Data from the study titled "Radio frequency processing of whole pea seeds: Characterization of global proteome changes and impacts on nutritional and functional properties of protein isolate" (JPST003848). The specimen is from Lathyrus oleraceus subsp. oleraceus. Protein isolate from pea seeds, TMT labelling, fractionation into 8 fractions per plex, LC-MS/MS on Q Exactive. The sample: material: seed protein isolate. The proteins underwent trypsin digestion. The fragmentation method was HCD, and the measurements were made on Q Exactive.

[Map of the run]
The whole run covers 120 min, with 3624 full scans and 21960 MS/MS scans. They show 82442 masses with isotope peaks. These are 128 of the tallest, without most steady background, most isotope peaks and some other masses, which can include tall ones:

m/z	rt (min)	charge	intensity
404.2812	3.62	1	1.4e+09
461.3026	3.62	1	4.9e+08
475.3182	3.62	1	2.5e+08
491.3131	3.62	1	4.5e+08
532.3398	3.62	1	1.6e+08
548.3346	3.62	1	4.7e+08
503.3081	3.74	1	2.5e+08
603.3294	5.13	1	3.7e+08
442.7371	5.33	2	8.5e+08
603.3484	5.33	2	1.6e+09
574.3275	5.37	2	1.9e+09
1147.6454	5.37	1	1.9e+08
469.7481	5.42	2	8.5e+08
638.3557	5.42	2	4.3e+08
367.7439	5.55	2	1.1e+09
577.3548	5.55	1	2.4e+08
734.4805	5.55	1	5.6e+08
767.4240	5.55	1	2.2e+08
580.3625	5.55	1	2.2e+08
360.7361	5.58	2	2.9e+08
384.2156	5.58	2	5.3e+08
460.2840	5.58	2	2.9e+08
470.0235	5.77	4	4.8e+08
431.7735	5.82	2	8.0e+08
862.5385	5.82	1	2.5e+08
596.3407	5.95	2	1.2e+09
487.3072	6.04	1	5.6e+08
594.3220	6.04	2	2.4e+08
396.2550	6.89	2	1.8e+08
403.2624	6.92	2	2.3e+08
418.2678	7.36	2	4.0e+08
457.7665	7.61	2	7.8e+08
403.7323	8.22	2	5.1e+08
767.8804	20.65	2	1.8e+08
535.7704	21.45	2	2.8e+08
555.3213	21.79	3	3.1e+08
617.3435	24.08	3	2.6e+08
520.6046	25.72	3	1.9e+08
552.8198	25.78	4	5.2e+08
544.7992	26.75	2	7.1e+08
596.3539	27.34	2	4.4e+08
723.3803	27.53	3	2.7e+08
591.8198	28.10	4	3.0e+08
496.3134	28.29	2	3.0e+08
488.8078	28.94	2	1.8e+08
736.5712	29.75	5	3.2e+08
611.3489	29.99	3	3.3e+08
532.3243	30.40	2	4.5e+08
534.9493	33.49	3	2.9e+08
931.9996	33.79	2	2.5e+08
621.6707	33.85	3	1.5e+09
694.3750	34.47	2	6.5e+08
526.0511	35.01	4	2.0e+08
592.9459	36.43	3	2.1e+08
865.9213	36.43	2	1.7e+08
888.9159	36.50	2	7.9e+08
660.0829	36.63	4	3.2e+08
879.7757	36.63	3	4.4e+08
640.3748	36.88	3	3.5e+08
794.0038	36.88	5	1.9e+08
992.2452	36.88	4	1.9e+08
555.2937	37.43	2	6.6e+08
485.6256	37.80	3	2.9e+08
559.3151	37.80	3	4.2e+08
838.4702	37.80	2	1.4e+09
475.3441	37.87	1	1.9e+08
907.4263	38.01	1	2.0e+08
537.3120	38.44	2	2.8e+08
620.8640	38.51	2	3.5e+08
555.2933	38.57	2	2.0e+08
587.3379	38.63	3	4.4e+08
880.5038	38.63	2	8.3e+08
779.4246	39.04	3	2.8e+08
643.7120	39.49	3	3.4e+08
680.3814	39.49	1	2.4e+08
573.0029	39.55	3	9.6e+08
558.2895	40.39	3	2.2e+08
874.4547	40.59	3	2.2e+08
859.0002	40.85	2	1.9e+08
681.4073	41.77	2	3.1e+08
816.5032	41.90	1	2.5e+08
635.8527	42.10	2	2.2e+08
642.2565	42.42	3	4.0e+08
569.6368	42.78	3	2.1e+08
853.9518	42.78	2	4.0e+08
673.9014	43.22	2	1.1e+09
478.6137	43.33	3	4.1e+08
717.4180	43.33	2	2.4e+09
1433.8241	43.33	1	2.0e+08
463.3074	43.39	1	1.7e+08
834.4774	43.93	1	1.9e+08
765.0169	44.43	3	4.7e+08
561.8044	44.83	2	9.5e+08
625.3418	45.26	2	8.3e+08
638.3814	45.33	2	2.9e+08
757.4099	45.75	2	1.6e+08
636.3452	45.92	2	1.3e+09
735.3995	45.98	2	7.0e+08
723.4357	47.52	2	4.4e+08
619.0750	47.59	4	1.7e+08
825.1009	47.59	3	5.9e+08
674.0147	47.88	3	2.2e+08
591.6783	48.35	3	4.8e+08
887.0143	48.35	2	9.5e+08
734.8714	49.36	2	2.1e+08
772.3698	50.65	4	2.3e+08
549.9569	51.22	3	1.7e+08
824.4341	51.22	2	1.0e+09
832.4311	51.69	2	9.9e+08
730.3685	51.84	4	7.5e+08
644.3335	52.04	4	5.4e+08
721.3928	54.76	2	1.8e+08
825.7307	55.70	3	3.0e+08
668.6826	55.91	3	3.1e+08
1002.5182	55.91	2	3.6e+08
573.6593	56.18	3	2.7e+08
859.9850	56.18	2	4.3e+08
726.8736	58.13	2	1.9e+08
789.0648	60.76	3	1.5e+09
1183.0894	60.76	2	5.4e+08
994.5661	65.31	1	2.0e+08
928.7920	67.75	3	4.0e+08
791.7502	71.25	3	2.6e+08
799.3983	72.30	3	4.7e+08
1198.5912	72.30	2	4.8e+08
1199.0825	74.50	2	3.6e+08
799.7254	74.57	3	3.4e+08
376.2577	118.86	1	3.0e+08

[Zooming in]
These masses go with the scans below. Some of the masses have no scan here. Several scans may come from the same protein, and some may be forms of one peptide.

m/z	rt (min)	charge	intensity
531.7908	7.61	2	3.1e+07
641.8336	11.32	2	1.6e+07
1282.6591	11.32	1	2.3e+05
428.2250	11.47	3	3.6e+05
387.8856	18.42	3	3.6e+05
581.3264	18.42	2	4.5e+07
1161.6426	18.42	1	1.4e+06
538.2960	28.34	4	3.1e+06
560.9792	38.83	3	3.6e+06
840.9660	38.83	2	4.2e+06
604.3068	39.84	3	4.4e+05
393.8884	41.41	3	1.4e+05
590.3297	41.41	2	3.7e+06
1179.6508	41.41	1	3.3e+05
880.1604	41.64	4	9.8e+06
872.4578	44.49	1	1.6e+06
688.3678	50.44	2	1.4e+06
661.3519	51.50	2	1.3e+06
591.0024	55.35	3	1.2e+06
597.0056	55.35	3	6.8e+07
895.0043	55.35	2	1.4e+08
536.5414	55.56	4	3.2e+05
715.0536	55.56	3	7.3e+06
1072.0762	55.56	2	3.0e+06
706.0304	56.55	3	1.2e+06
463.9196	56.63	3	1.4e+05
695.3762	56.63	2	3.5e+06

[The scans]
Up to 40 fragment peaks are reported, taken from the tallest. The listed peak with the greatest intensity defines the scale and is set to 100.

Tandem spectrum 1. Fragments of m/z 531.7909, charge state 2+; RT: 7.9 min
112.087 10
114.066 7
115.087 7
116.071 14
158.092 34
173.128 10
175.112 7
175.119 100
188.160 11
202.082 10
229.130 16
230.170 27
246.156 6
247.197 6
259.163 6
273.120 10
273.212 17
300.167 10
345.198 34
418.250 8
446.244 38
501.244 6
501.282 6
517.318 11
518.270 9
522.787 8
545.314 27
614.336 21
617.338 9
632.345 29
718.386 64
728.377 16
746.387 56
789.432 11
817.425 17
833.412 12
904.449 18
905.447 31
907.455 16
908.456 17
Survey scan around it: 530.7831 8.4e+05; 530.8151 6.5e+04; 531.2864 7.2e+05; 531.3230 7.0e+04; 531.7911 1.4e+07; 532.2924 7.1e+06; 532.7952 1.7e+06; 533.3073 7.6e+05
Proposed peptide: [+229.1629]-DTVSNAAR
Match confidence: 99%
From: Seed biotin-containing protein SBP65 (SBP65, Q41060)
Identified fragments: 112.087 is Imm-R-NH3 | 158.092 is y1-NH3 | 175.119 is y1 | 202.082 is internal-SN | 229.130 is y2-NH3 | 230.170 is tag ion | 246.156 is y2 | 273.120 is internal-SNA | 300.167 is y3-NH3 | 345.198 is b1 | 418.250 is a2 | 446.244 is b2 | 501.244 is y5-NH3 | 517.318 is a3 | 518.270 is y5 | 522.787 is prec-H2O++ | 545.314 is b3 | 614.336 is b4-H2O | 617.338 is y6 | 632.345 is b4 | 718.386 is y7 | 728.377 is b5-H2O | 746.387 is b5 | 789.432 is a6 | 817.425 is b6

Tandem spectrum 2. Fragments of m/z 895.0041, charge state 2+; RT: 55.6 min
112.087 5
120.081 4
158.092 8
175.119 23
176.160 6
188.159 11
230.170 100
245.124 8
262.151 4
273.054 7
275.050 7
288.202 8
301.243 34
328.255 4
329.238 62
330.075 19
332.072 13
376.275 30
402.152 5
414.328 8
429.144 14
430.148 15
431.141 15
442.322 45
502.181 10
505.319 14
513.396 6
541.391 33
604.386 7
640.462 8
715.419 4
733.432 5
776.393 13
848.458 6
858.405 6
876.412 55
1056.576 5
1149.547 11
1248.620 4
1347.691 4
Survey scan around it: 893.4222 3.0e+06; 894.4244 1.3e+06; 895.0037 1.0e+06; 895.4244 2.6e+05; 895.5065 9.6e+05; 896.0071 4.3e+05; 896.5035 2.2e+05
Proposed peptide: [+229.1629]-VIVVGEDDEVEK[+229.1629]
Match confidence: 99%
From: Seed biotin-containing protein SBP65 (SBP65, Q41060)
Identified fragments: 230.170 is tag ion | 301.243 is a1 | 329.238 is b1 | 376.275 is y1 | 414.328 is a2 | 442.322 is b2 | 505.319 is y2 | 513.396 is a3 | 541.391 is b3 | 604.386 is y3 | 640.462 is b4 | 715.419 is y4-H2O | 733.432 is y4 | 848.458 is y5 | 1056.576 is b8 | 1149.547 is y8 | 1248.620 is y9 | 1347.691 is y10

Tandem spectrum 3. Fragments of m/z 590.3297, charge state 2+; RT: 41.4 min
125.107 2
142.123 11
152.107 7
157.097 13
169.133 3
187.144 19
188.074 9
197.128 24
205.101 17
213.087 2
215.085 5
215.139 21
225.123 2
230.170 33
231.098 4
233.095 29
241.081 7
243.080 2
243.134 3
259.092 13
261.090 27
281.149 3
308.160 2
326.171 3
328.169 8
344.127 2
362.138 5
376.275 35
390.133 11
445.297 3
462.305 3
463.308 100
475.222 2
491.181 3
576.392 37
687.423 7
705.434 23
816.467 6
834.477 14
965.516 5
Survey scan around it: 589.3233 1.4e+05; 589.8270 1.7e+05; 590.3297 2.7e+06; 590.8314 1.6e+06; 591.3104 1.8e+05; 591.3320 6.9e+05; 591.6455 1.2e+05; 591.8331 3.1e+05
Proposed peptide: LTMEEISK[+229.1629]
Match confidence: 99%
From: Seed biotin-containing protein SBP65 (SBP65, Q41060)
Identified fragments: 187.144 is a2 | 197.128 is b2-H2O | 205.101 is internal-TM-CO | 215.085 is internal-TM-H2O | 215.139 is b2 | 225.123 is internal-EI-H2O | 230.170 is tag ion | 231.098 is internal-EE-CO | 233.095 is internal-TM | 241.081 is internal-EE-H2O | 243.080 is internal-ME-H2O | 243.134 is internal-EI | 259.092 is internal-EE | 261.090 is internal-ME | 328.169 is b3-H2O | 344.127 is internal-TME-H2O | 362.138 is internal-TME | 376.275 is y1 | 390.133 is internal-MEE | 445.297 is y2-H2O | 463.308 is y2 | 475.222 is b4 | 491.181 is internal-TMEE | 576.392 is y3 | 687.423 is y4-H2O | 705.434 is y4 | 816.467 is y5-H2O | 834.477 is y5 | 965.516 is y6

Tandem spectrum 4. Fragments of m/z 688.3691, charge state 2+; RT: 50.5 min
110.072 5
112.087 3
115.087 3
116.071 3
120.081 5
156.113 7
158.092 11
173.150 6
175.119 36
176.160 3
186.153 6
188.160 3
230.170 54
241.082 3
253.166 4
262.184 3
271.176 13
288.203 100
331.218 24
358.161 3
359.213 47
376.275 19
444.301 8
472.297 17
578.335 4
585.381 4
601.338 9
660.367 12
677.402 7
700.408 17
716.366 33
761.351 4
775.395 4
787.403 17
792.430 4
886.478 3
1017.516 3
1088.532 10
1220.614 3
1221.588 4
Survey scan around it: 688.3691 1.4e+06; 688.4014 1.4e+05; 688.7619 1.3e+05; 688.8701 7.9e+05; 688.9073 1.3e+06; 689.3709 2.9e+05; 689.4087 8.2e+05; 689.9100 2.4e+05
Proposed peptide: [+229.1629]-EIEDAVSDLR
Match confidence: 99%
From: Heat shock 70 kDa protein, mitochondrial (HSP1, P37900)
Identified fragments: 112.087 is Imm-R-NH3 | 158.092 is y1-NH3 | 175.119 is y1 | 230.170 is tag ion | 271.176 is y2-NH3 | 288.203 is y2 | 331.218 is a1 | 358.161 is internal-IED | 359.213 is b1 | 444.301 is a2 | 472.297 is b2 | 601.338 is b3 | 660.367 is y6 | 716.366 is b4 | 775.395 is y7 | 787.403 is b5 | 886.478 is b6 | 1017.516 is y9 | 1088.532 is b8
Probable co-eluting peptide: [+229.1629]-EIIDVSDK[+229.1629] [z=2] - 376.275 is y1 | 578.335 is y3 | 585.381 is b3 | 677.402 is y4 | 700.408 is b4 | 792.430 is y5

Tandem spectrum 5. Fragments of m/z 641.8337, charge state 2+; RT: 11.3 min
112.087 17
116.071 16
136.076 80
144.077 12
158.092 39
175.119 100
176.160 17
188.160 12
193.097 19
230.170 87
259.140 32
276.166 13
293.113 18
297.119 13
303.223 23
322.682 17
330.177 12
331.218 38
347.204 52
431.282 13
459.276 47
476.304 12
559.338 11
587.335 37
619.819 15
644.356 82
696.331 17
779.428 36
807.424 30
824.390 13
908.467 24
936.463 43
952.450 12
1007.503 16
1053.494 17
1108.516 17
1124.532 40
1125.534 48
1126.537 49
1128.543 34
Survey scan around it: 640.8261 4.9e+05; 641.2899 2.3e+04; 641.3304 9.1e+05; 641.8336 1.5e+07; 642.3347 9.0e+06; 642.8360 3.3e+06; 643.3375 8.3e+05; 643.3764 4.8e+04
Proposed peptide: [+229.1629]-TQQGYEATR
Match confidence: 99%
From: Seed biotin-containing protein SBP65 (SBP65, Q41060)
Identified fragments: 112.087 is Imm-R-NH3 | 136.076 is Imm-Y | 158.092 is y1-NH3 | 175.119 is y1 | 230.170 is tag ion | 259.140 is y2-NH3 | 276.166 is y2 | 293.113 is internal-YE | 303.223 is a1 | 330.177 is y3-NH3 | 331.218 is b1 | 347.204 is y3 | 431.282 is a2 | 459.276 is b2 | 559.338 is a3 | 587.335 is b3 | 644.356 is b4 | 696.331 is y6 | 779.428 is a5 | 807.424 is b5 | 824.390 is y7 | 908.467 is a6 | 936.463 is b6 | 952.450 is y8 | 1007.503 is b7

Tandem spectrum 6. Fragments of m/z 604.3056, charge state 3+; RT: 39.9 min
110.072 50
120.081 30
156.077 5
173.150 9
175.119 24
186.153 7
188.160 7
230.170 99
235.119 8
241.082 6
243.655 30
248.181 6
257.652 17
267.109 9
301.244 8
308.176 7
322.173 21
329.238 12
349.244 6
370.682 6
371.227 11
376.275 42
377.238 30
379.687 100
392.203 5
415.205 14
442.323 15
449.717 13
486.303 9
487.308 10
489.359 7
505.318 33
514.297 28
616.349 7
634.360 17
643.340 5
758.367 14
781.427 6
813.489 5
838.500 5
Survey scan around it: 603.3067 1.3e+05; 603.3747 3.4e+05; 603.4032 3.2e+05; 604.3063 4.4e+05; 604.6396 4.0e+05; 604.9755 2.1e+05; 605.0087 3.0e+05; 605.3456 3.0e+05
Proposed peptide: [+229.1629]-FHEDASNFEEK[+229.1629]
Match confidence: 99%
From: tripeptidyl-peptidase II (KIW84_012936, A0A9D5BIU3)
Identified fragments: 110.072 is Imm-H | 120.081 is Imm-F | 230.170 is tag ion | 257.652 is b2++ | 267.109 is internal-HE | 322.173 is b3++ | 349.244 is a1 | 370.682 is b4-H2O++ | 376.275 is y1 | 377.238 is b1 | 379.687 is b4++ | 415.205 is b5++ | 449.717 is b6-H2O++ | 486.303 is a2 | 487.308 is y2-H2O | 505.318 is y2 | 514.297 is b2 | 616.349 is y3-H2O | 634.360 is y3 | 643.340 is b3 | 758.367 is b4 | 781.427 is y4

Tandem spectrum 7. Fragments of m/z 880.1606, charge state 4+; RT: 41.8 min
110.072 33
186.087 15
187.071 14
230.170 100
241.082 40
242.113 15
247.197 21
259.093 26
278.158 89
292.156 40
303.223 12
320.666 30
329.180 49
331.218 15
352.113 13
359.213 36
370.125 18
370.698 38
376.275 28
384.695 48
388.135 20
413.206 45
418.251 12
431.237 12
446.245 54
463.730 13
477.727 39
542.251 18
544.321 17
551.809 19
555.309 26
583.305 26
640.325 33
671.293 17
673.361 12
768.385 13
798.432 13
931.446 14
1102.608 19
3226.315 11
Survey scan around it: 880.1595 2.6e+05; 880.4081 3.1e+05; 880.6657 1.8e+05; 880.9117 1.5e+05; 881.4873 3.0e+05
Proposed peptide: [+229.1629]-ESHGQWEEEEELEK[+229.1629]EEEEEEEIQR
Match confidence: 40%
Identified fragments: 110.072 is Imm-H | 230.170 is tag ion | 292.156 is b3++ | 320.666 is b4++ | 331.218 is a1 | 359.213 is b1 | 370.125 is internal-EEE-H2O | 384.695 is b5++ | 388.135 is internal-EEE | 418.251 is a2 | 446.245 is b2 | 542.251 is b7++ | 555.309 is a3 | 583.305 is b3 | 640.325 is b4 | 671.293 is b9++ | 768.385 is b5

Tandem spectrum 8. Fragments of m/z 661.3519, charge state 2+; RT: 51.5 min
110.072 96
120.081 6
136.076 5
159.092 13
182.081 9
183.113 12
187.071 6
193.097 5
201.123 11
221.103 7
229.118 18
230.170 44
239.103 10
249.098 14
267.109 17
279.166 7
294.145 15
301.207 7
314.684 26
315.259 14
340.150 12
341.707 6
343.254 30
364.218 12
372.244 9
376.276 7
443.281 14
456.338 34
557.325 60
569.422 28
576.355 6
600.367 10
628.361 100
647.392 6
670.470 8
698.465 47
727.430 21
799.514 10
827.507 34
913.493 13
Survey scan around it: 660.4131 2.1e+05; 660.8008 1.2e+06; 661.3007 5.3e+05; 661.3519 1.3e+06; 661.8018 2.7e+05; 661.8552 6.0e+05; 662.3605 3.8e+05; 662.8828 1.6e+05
Proposed peptide: [+229.1629]-AAANAVEGAVGY
Match confidence: 99%
From: Seed biotin-containing protein SBP65 (SBP65, Q41060)
Identified fragments: 136.076 is Imm-Y | 182.081 is y1 | 230.170 is tag ion | 239.103 is y2 | 301.207 is b1 | 372.244 is b2 | 443.281 is b3 | 557.325 is b4 | 600.367 is a5 | 628.361 is b5 | 727.430 is b6 | 913.493 is b8

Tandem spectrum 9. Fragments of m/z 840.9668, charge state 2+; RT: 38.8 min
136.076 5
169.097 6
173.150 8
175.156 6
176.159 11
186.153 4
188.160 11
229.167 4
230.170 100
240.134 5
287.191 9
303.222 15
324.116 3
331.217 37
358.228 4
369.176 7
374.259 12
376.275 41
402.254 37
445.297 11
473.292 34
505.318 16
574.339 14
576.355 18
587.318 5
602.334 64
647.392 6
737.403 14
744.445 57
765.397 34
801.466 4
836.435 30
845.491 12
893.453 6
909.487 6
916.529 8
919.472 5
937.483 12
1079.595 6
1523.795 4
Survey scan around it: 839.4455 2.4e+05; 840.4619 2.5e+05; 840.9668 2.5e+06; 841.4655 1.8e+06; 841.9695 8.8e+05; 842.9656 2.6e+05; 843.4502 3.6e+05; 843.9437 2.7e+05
Proposed peptide: [+229.1629]-TAAEYATPAAEK[+229.1629]
Match confidence: 99%
From: Seed biotin-containing protein SBP65 (SBP65, Q41060)
Identified fragments: 136.076 is Imm-Y | 169.097 is internal-PA | 230.170 is tag ion | 240.134 is internal-PAA | 303.222 is a1 | 331.217 is b1 | 369.176 is internal-PAAE | 374.259 is a2 | 376.275 is y1 | 402.254 is b2 | 445.297 is a3 | 473.292 is b3 | 505.318 is y2 | 574.339 is a4 | 576.355 is y3 | 602.334 is b4 | 647.392 is y4 | 737.403 is a5 | 744.445 is y5 | 765.397 is b5 | 836.435 is b6 | 845.491 is y6 | 909.487 is a7 | 916.529 is y7 | 919.472 is b7-H2O | 937.483 is b7 | 1079.595 is y8

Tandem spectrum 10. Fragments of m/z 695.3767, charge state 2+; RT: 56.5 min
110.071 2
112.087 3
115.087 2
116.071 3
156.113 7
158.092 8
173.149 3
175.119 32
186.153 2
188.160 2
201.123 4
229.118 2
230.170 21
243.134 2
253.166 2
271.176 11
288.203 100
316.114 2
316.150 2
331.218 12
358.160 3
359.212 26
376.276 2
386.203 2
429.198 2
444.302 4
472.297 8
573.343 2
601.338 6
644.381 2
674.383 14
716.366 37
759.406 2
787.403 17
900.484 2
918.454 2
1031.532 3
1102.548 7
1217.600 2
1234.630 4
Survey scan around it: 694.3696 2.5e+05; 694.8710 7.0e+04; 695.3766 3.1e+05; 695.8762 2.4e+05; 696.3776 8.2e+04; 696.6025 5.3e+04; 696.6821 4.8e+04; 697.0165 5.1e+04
Proposed peptide: [+229.1629]-EIEDAISDLR
Match confidence: 99%
From: a variant or close relative of Heat shock 70 kDa protein, mitochondrial (HSP1, P37900)
Identified fragments: 112.087 is Imm-R-NH3 | 158.092 is y1-NH3 | 175.119 is y1 | 201.123 is internal-IS | 229.118 is internal-DL | 230.170 is tag ion | 243.134 is internal-IE | 271.176 is y2-NH3 | 288.203 is y2 | 316.114 is internal-EDA | 316.150 is internal-ISD | 331.218 is a1 | 358.160 is internal-IED | 359.212 is b1 | 386.203 is y3-NH3 | 429.198 is internal-IEDA | 444.302 is a2 | 472.297 is b2 | 573.343 is a3 | 601.338 is b3 | 674.383 is y6 | 716.366 is b4 | 759.406 is a5 | 787.403 is b5 | 900.484 is b6 | 918.454 is y8 | 1031.532 is y9 | 1102.548 is b8

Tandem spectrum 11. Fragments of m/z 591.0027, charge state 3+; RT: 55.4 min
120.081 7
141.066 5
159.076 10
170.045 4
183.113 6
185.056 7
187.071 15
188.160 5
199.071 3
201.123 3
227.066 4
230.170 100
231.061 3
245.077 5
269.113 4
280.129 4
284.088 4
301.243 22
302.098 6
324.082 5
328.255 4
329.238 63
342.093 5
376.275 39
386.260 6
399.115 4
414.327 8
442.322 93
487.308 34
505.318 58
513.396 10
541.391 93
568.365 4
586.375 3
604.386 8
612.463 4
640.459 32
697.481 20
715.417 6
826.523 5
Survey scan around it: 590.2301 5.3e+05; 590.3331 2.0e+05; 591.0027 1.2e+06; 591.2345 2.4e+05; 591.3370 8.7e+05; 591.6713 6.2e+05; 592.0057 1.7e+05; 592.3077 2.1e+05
Proposed peptide: [+229.1629]-VIVVGEDDE[-18.0106]VEK[+229.1629]
Match confidence: 30%
Close rivals: [+229.1629]-VIVVGED[-18.0106]DEVEK[+229.1629] [30%]; [+229.1629]-VIVVGEDD[-18.0106]EVEK[+229.1629] [30%]
Too few site-determining ions to place the modification firmly.
From: Seed biotin-containing protein SBP65 (SBP65, Q41060)
Identified fragments under the best match: 159.076 is internal-GE-CO | 187.071 is internal-GE | 199.071 is internal-DE[-18.0106]-CO | 227.066 is internal-DE[-18.0106] | 230.170 is tag ion | 231.061 is internal-DD | 245.077 is internal-ED | 284.088 is internal-GED-H2O | 301.243 is a1 | 302.098 is internal-GED | 324.082 is internal-DDE[-18.0106]-H2O | 329.238 is b1 | 342.093 is internal-DDE[-18.0106] | 376.275 is y1 | 414.327 is a2 | 442.322 is b2 | 487.308 is y2-H2O | 505.318 is y2 | 513.396 is a3 | 541.391 is b3 | 586.375 is y3-H2O | 604.386 is y3 | 612.463 is a4 | 640.459 is b4 | 697.481 is b5 | 715.417 is y4 | 826.523 is b6

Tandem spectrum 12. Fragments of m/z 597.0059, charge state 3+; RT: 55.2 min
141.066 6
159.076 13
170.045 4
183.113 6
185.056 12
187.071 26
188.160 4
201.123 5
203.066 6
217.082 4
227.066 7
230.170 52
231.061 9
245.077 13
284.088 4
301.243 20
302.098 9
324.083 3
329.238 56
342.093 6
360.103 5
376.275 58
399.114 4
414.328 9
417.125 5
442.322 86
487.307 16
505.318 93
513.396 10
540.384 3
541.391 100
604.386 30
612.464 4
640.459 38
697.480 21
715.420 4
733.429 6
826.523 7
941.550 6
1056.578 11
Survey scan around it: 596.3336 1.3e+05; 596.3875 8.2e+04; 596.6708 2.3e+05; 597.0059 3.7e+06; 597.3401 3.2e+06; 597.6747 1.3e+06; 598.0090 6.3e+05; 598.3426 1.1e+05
The same neutral mass as scan 2, in a different charge state and at about the same time. Shared peaks include that scan's b2, b3, b4, b8, y1, y2, y3 and y4.
Proposed peptide: [+229.1629]-VIVVGEDDEVEK[+229.1629]
Match confidence: 99%
From: Seed biotin-containing protein SBP65 (SBP65, Q41060)
Identified fragments: 159.076 is internal-GE-CO | 187.071 is internal-GE | 203.066 is internal-DD-CO | 217.082 is internal-ED-CO | 227.066 is internal-ED-H2O | 230.170 is tag ion | 231.061 is internal-DD | 245.077 is internal-ED | 284.088 is internal-GED-H2O | 301.243 is a1 | 302.098 is internal-GED | 329.238 is b1 | 342.093 is internal-EDD-H2O | 360.103 is internal-EDD | 376.275 is y1 | 414.328 is a2 | 417.125 is internal-GEDD | 442.322 is b2 | 487.307 is y2-H2O | 505.318 is y2 | 513.396 is a3 | 541.391 is b3 | 604.386 is y3 | 612.464 is a4 | 640.459 is b4 | 697.480 is b5 | 715.420 is y4-H2O | 733.429 is y4 | 826.523 is b6 | 941.550 is b7 | 1056.578 is b8

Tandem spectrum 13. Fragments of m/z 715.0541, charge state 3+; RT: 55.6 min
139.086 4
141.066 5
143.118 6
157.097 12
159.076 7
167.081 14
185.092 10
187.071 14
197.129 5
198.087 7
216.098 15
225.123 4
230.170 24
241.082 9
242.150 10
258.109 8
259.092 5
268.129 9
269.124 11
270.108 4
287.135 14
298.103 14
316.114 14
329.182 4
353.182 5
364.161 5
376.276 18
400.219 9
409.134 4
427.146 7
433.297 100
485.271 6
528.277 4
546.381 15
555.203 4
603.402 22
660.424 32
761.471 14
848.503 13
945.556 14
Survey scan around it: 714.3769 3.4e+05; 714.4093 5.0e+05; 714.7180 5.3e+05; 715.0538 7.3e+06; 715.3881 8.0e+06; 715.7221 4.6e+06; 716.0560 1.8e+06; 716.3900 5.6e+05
Proposed peptide: ASQLQEGEEILPSTGGIGK[+229.1629]
Match confidence: 99%
From: Seed biotin-containing protein SBP65 (SBP65, Q41060)
Identified fragments: 141.066 is b2-H2O | 157.097 is internal-PS-CO | 159.076 is b2 | 167.081 is internal-PS-H2O | 185.092 is internal-PS | 187.071 is internal-EG | 198.087 is internal-SQ-H2O | 216.098 is internal-SQ | 230.170 is tag ion | 241.082 is internal-EE-H2O | 242.150 is internal-QL | 258.109 is internal-QE | 259.092 is internal-EE | 269.124 is b3-H2O | 270.108 is b3-NH3 | 287.135 is b3 | 298.103 is internal-EGE-H2O | 316.114 is internal-EGE | 329.182 is internal-SQL | 376.276 is y1 | 400.219 is b4 | 433.297 is y2 | 528.277 is b5 | 546.381 is y3 | 603.402 is y4 | 660.424 is y5 | 761.471 is y6 | 848.503 is y7 | 945.556 is y8

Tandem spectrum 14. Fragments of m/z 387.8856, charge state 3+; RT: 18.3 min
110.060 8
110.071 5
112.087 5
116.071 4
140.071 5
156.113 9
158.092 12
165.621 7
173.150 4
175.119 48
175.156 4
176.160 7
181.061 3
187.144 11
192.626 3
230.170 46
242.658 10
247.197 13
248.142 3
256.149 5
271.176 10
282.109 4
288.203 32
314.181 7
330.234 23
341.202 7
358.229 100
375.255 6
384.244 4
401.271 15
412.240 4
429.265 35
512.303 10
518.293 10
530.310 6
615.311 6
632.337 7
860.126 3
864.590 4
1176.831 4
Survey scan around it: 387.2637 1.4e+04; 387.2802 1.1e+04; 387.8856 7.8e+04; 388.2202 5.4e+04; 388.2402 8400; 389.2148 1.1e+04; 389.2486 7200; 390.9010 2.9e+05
Proposed peptide: [+229.1629]-QATNETLR
Match confidence: 99%
From: Seed biotin-containing protein SBP65 (SBP65, Q41060)
Identified fragments: 112.087 is Imm-R-NH3 | 158.092 is y1-NH3 | 175.119 is y1 | 230.170 is tag ion | 271.176 is y2-NH3 | 288.203 is y2 | 330.234 is a1 | 358.229 is b1 | 401.271 is a2 | 412.240 is b2-NH3 | 429.265 is b2 | 512.303 is b3-H2O | 518.293 is y4 | 530.310 is b3 | 615.311 is y5-NH3 | 632.337 is y5

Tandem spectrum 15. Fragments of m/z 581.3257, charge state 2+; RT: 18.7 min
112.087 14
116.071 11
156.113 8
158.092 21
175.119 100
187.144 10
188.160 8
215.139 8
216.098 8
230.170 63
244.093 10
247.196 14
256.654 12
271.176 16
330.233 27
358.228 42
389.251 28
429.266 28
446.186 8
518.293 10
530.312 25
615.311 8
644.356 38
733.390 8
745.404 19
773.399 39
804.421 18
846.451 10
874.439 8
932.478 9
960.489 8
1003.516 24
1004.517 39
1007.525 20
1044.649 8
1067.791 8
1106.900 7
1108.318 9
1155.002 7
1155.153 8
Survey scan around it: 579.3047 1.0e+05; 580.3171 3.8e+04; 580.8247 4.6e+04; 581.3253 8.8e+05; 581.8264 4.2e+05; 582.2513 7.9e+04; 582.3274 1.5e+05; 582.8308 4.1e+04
Same neutral mass as scan 14, at another charge and at about the same time. Recurring here: that scan's b1, b2, b3, y1 and y4.
Proposed peptide: [+229.1629]-QATNETLR
Match confidence: 99%
From: Seed biotin-containing protein SBP65 (SBP65, Q41060)
Identified fragments: 112.087 is Imm-R-NH3 | 158.092 is y1-NH3 | 175.119 is y1 | 187.144 is internal-TL-CO | 215.139 is internal-TL | 216.098 is internal-TN | 230.170 is tag ion | 244.093 is internal-NE | 271.176 is y2-NH3 | 330.233 is a1 | 358.228 is b1 | 389.251 is y3 | 429.266 is b2 | 446.186 is internal-TNET | 518.293 is y4 | 530.312 is b3 | 615.311 is y5-NH3 | 644.356 is b4 | 733.390 is y6 | 745.404 is a5 | 773.399 is b5 | 804.421 is y7 | 846.451 is a6 | 874.439 is b6

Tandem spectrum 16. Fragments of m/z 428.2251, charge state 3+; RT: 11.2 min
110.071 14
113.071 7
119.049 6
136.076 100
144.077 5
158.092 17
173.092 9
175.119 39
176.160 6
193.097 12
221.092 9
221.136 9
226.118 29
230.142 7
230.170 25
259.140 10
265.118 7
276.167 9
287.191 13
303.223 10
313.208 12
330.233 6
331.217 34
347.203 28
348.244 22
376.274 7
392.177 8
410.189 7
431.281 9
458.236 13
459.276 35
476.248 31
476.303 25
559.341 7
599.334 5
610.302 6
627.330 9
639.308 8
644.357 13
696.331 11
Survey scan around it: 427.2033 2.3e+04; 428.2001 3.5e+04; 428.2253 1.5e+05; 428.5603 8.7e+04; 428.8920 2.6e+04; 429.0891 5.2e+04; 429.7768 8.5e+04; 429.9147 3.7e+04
Same neutral mass as scan 5, in a different charge state and at about the same time. Shared peaks include scan 5's b1, b2, b4, y1, y2, y3 and y6.
Proposed peptide: [+229.1629]-TQQGYEATR
Match confidence: 99%
From: Seed biotin-containing protein SBP65 (SBP65, Q41060)
Identified fragments: 136.076 is Imm-Y | 158.092 is y1-NH3 | 173.092 is internal-AT | 175.119 is y1 | 193.097 is internal-GY-CO | 221.092 is internal-GY | 230.170 is tag ion | 259.140 is y2-NH3 | 276.167 is y2 | 303.223 is a1 | 331.217 is b1 | 347.203 is y3 | 431.281 is a2 | 458.236 is y4-H2O | 459.276 is b2 | 476.248 is y4 | 559.341 is a3 | 627.330 is b4-NH3 | 639.308 is y5 | 644.357 is b4 | 696.331 is y6

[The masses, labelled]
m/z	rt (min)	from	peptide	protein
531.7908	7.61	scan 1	[+229.1629]-DTVSNAAR	SBP65
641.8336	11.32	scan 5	[+229.1629]-TQQGYEATR	SBP65
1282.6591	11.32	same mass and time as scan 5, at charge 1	[+229.1629]-TQQGYEATR	SBP65
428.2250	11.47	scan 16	[+229.1629]-TQQGYEATR	SBP65
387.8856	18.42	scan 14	[+229.1629]-QATNETLR	SBP65
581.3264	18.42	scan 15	[+229.1629]-QATNETLR	SBP65
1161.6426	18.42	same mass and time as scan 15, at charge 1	[+229.1629]-QATNETLR	SBP65
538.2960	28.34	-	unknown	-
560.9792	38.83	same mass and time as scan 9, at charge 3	[+229.1629]-TAAEYATPAAEK[+229.1629]	SBP65
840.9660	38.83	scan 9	[+229.1629]-TAAEYATPAAEK[+229.1629]	SBP65
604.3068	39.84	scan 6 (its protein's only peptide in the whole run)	[+229.1629]-FHEDASNFEEK[+229.1629]	tripeptidyl-peptidase II (A0A9D5BIU3) (rests on one peptide)
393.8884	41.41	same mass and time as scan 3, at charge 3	LTMEEISK[+229.1629]	SBP65
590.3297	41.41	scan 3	LTMEEISK[+229.1629]	SBP65
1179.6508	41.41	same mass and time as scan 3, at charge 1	LTMEEISK[+229.1629]	SBP65
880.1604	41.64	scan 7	[+229.1629]-ESHGQWEEEEELEK[+229.1629]EEEEEEEIQR (only a guess)	-
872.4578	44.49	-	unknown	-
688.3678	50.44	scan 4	[+229.1629]-EIEDAVSDLR	HSP1
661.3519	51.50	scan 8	[+229.1629]-AAANAVEGAVGY	SBP65
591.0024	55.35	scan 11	[+229.1629]-VIVVGEDDE[-18.0106]VEK[+229.1629] (site uncertain)	SBP65
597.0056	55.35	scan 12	[+229.1629]-VIVVGEDDEVEK[+229.1629]	SBP65
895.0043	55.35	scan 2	[+229.1629]-VIVVGEDDEVEK[+229.1629]	SBP65
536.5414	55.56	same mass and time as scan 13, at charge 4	ASQLQEGEEILPSTGGIGK[+229.1629]	SBP65
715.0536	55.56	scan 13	ASQLQEGEEILPSTGGIGK[+229.1629]	SBP65
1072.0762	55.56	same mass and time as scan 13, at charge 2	ASQLQEGEEILPSTGGIGK[+229.1629]	SBP65
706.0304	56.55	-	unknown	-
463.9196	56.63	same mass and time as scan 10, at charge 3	[+229.1629]-EIEDAISDLR	a variant or close relative of HSP1
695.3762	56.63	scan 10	[+229.1629]-EIEDAISDLR	a variant or close relative of HSP1

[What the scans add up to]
- Scans 1, 2, 3, 5, 8, 9, 11, 12, 13, 14, 15 and 16: 8 peptides of Seed biotin-containing protein SBP65 (SBP65, Q41060). These scans cover residues 163-170, 195-202, 258-286, 348-359, 406-424 and 511-522 of its 551 residues.
- Scans 4 and 10: 2 peptides of Heat shock 70 kDa protein, mitochondrial (HSP1, P37900) or of its close relatives.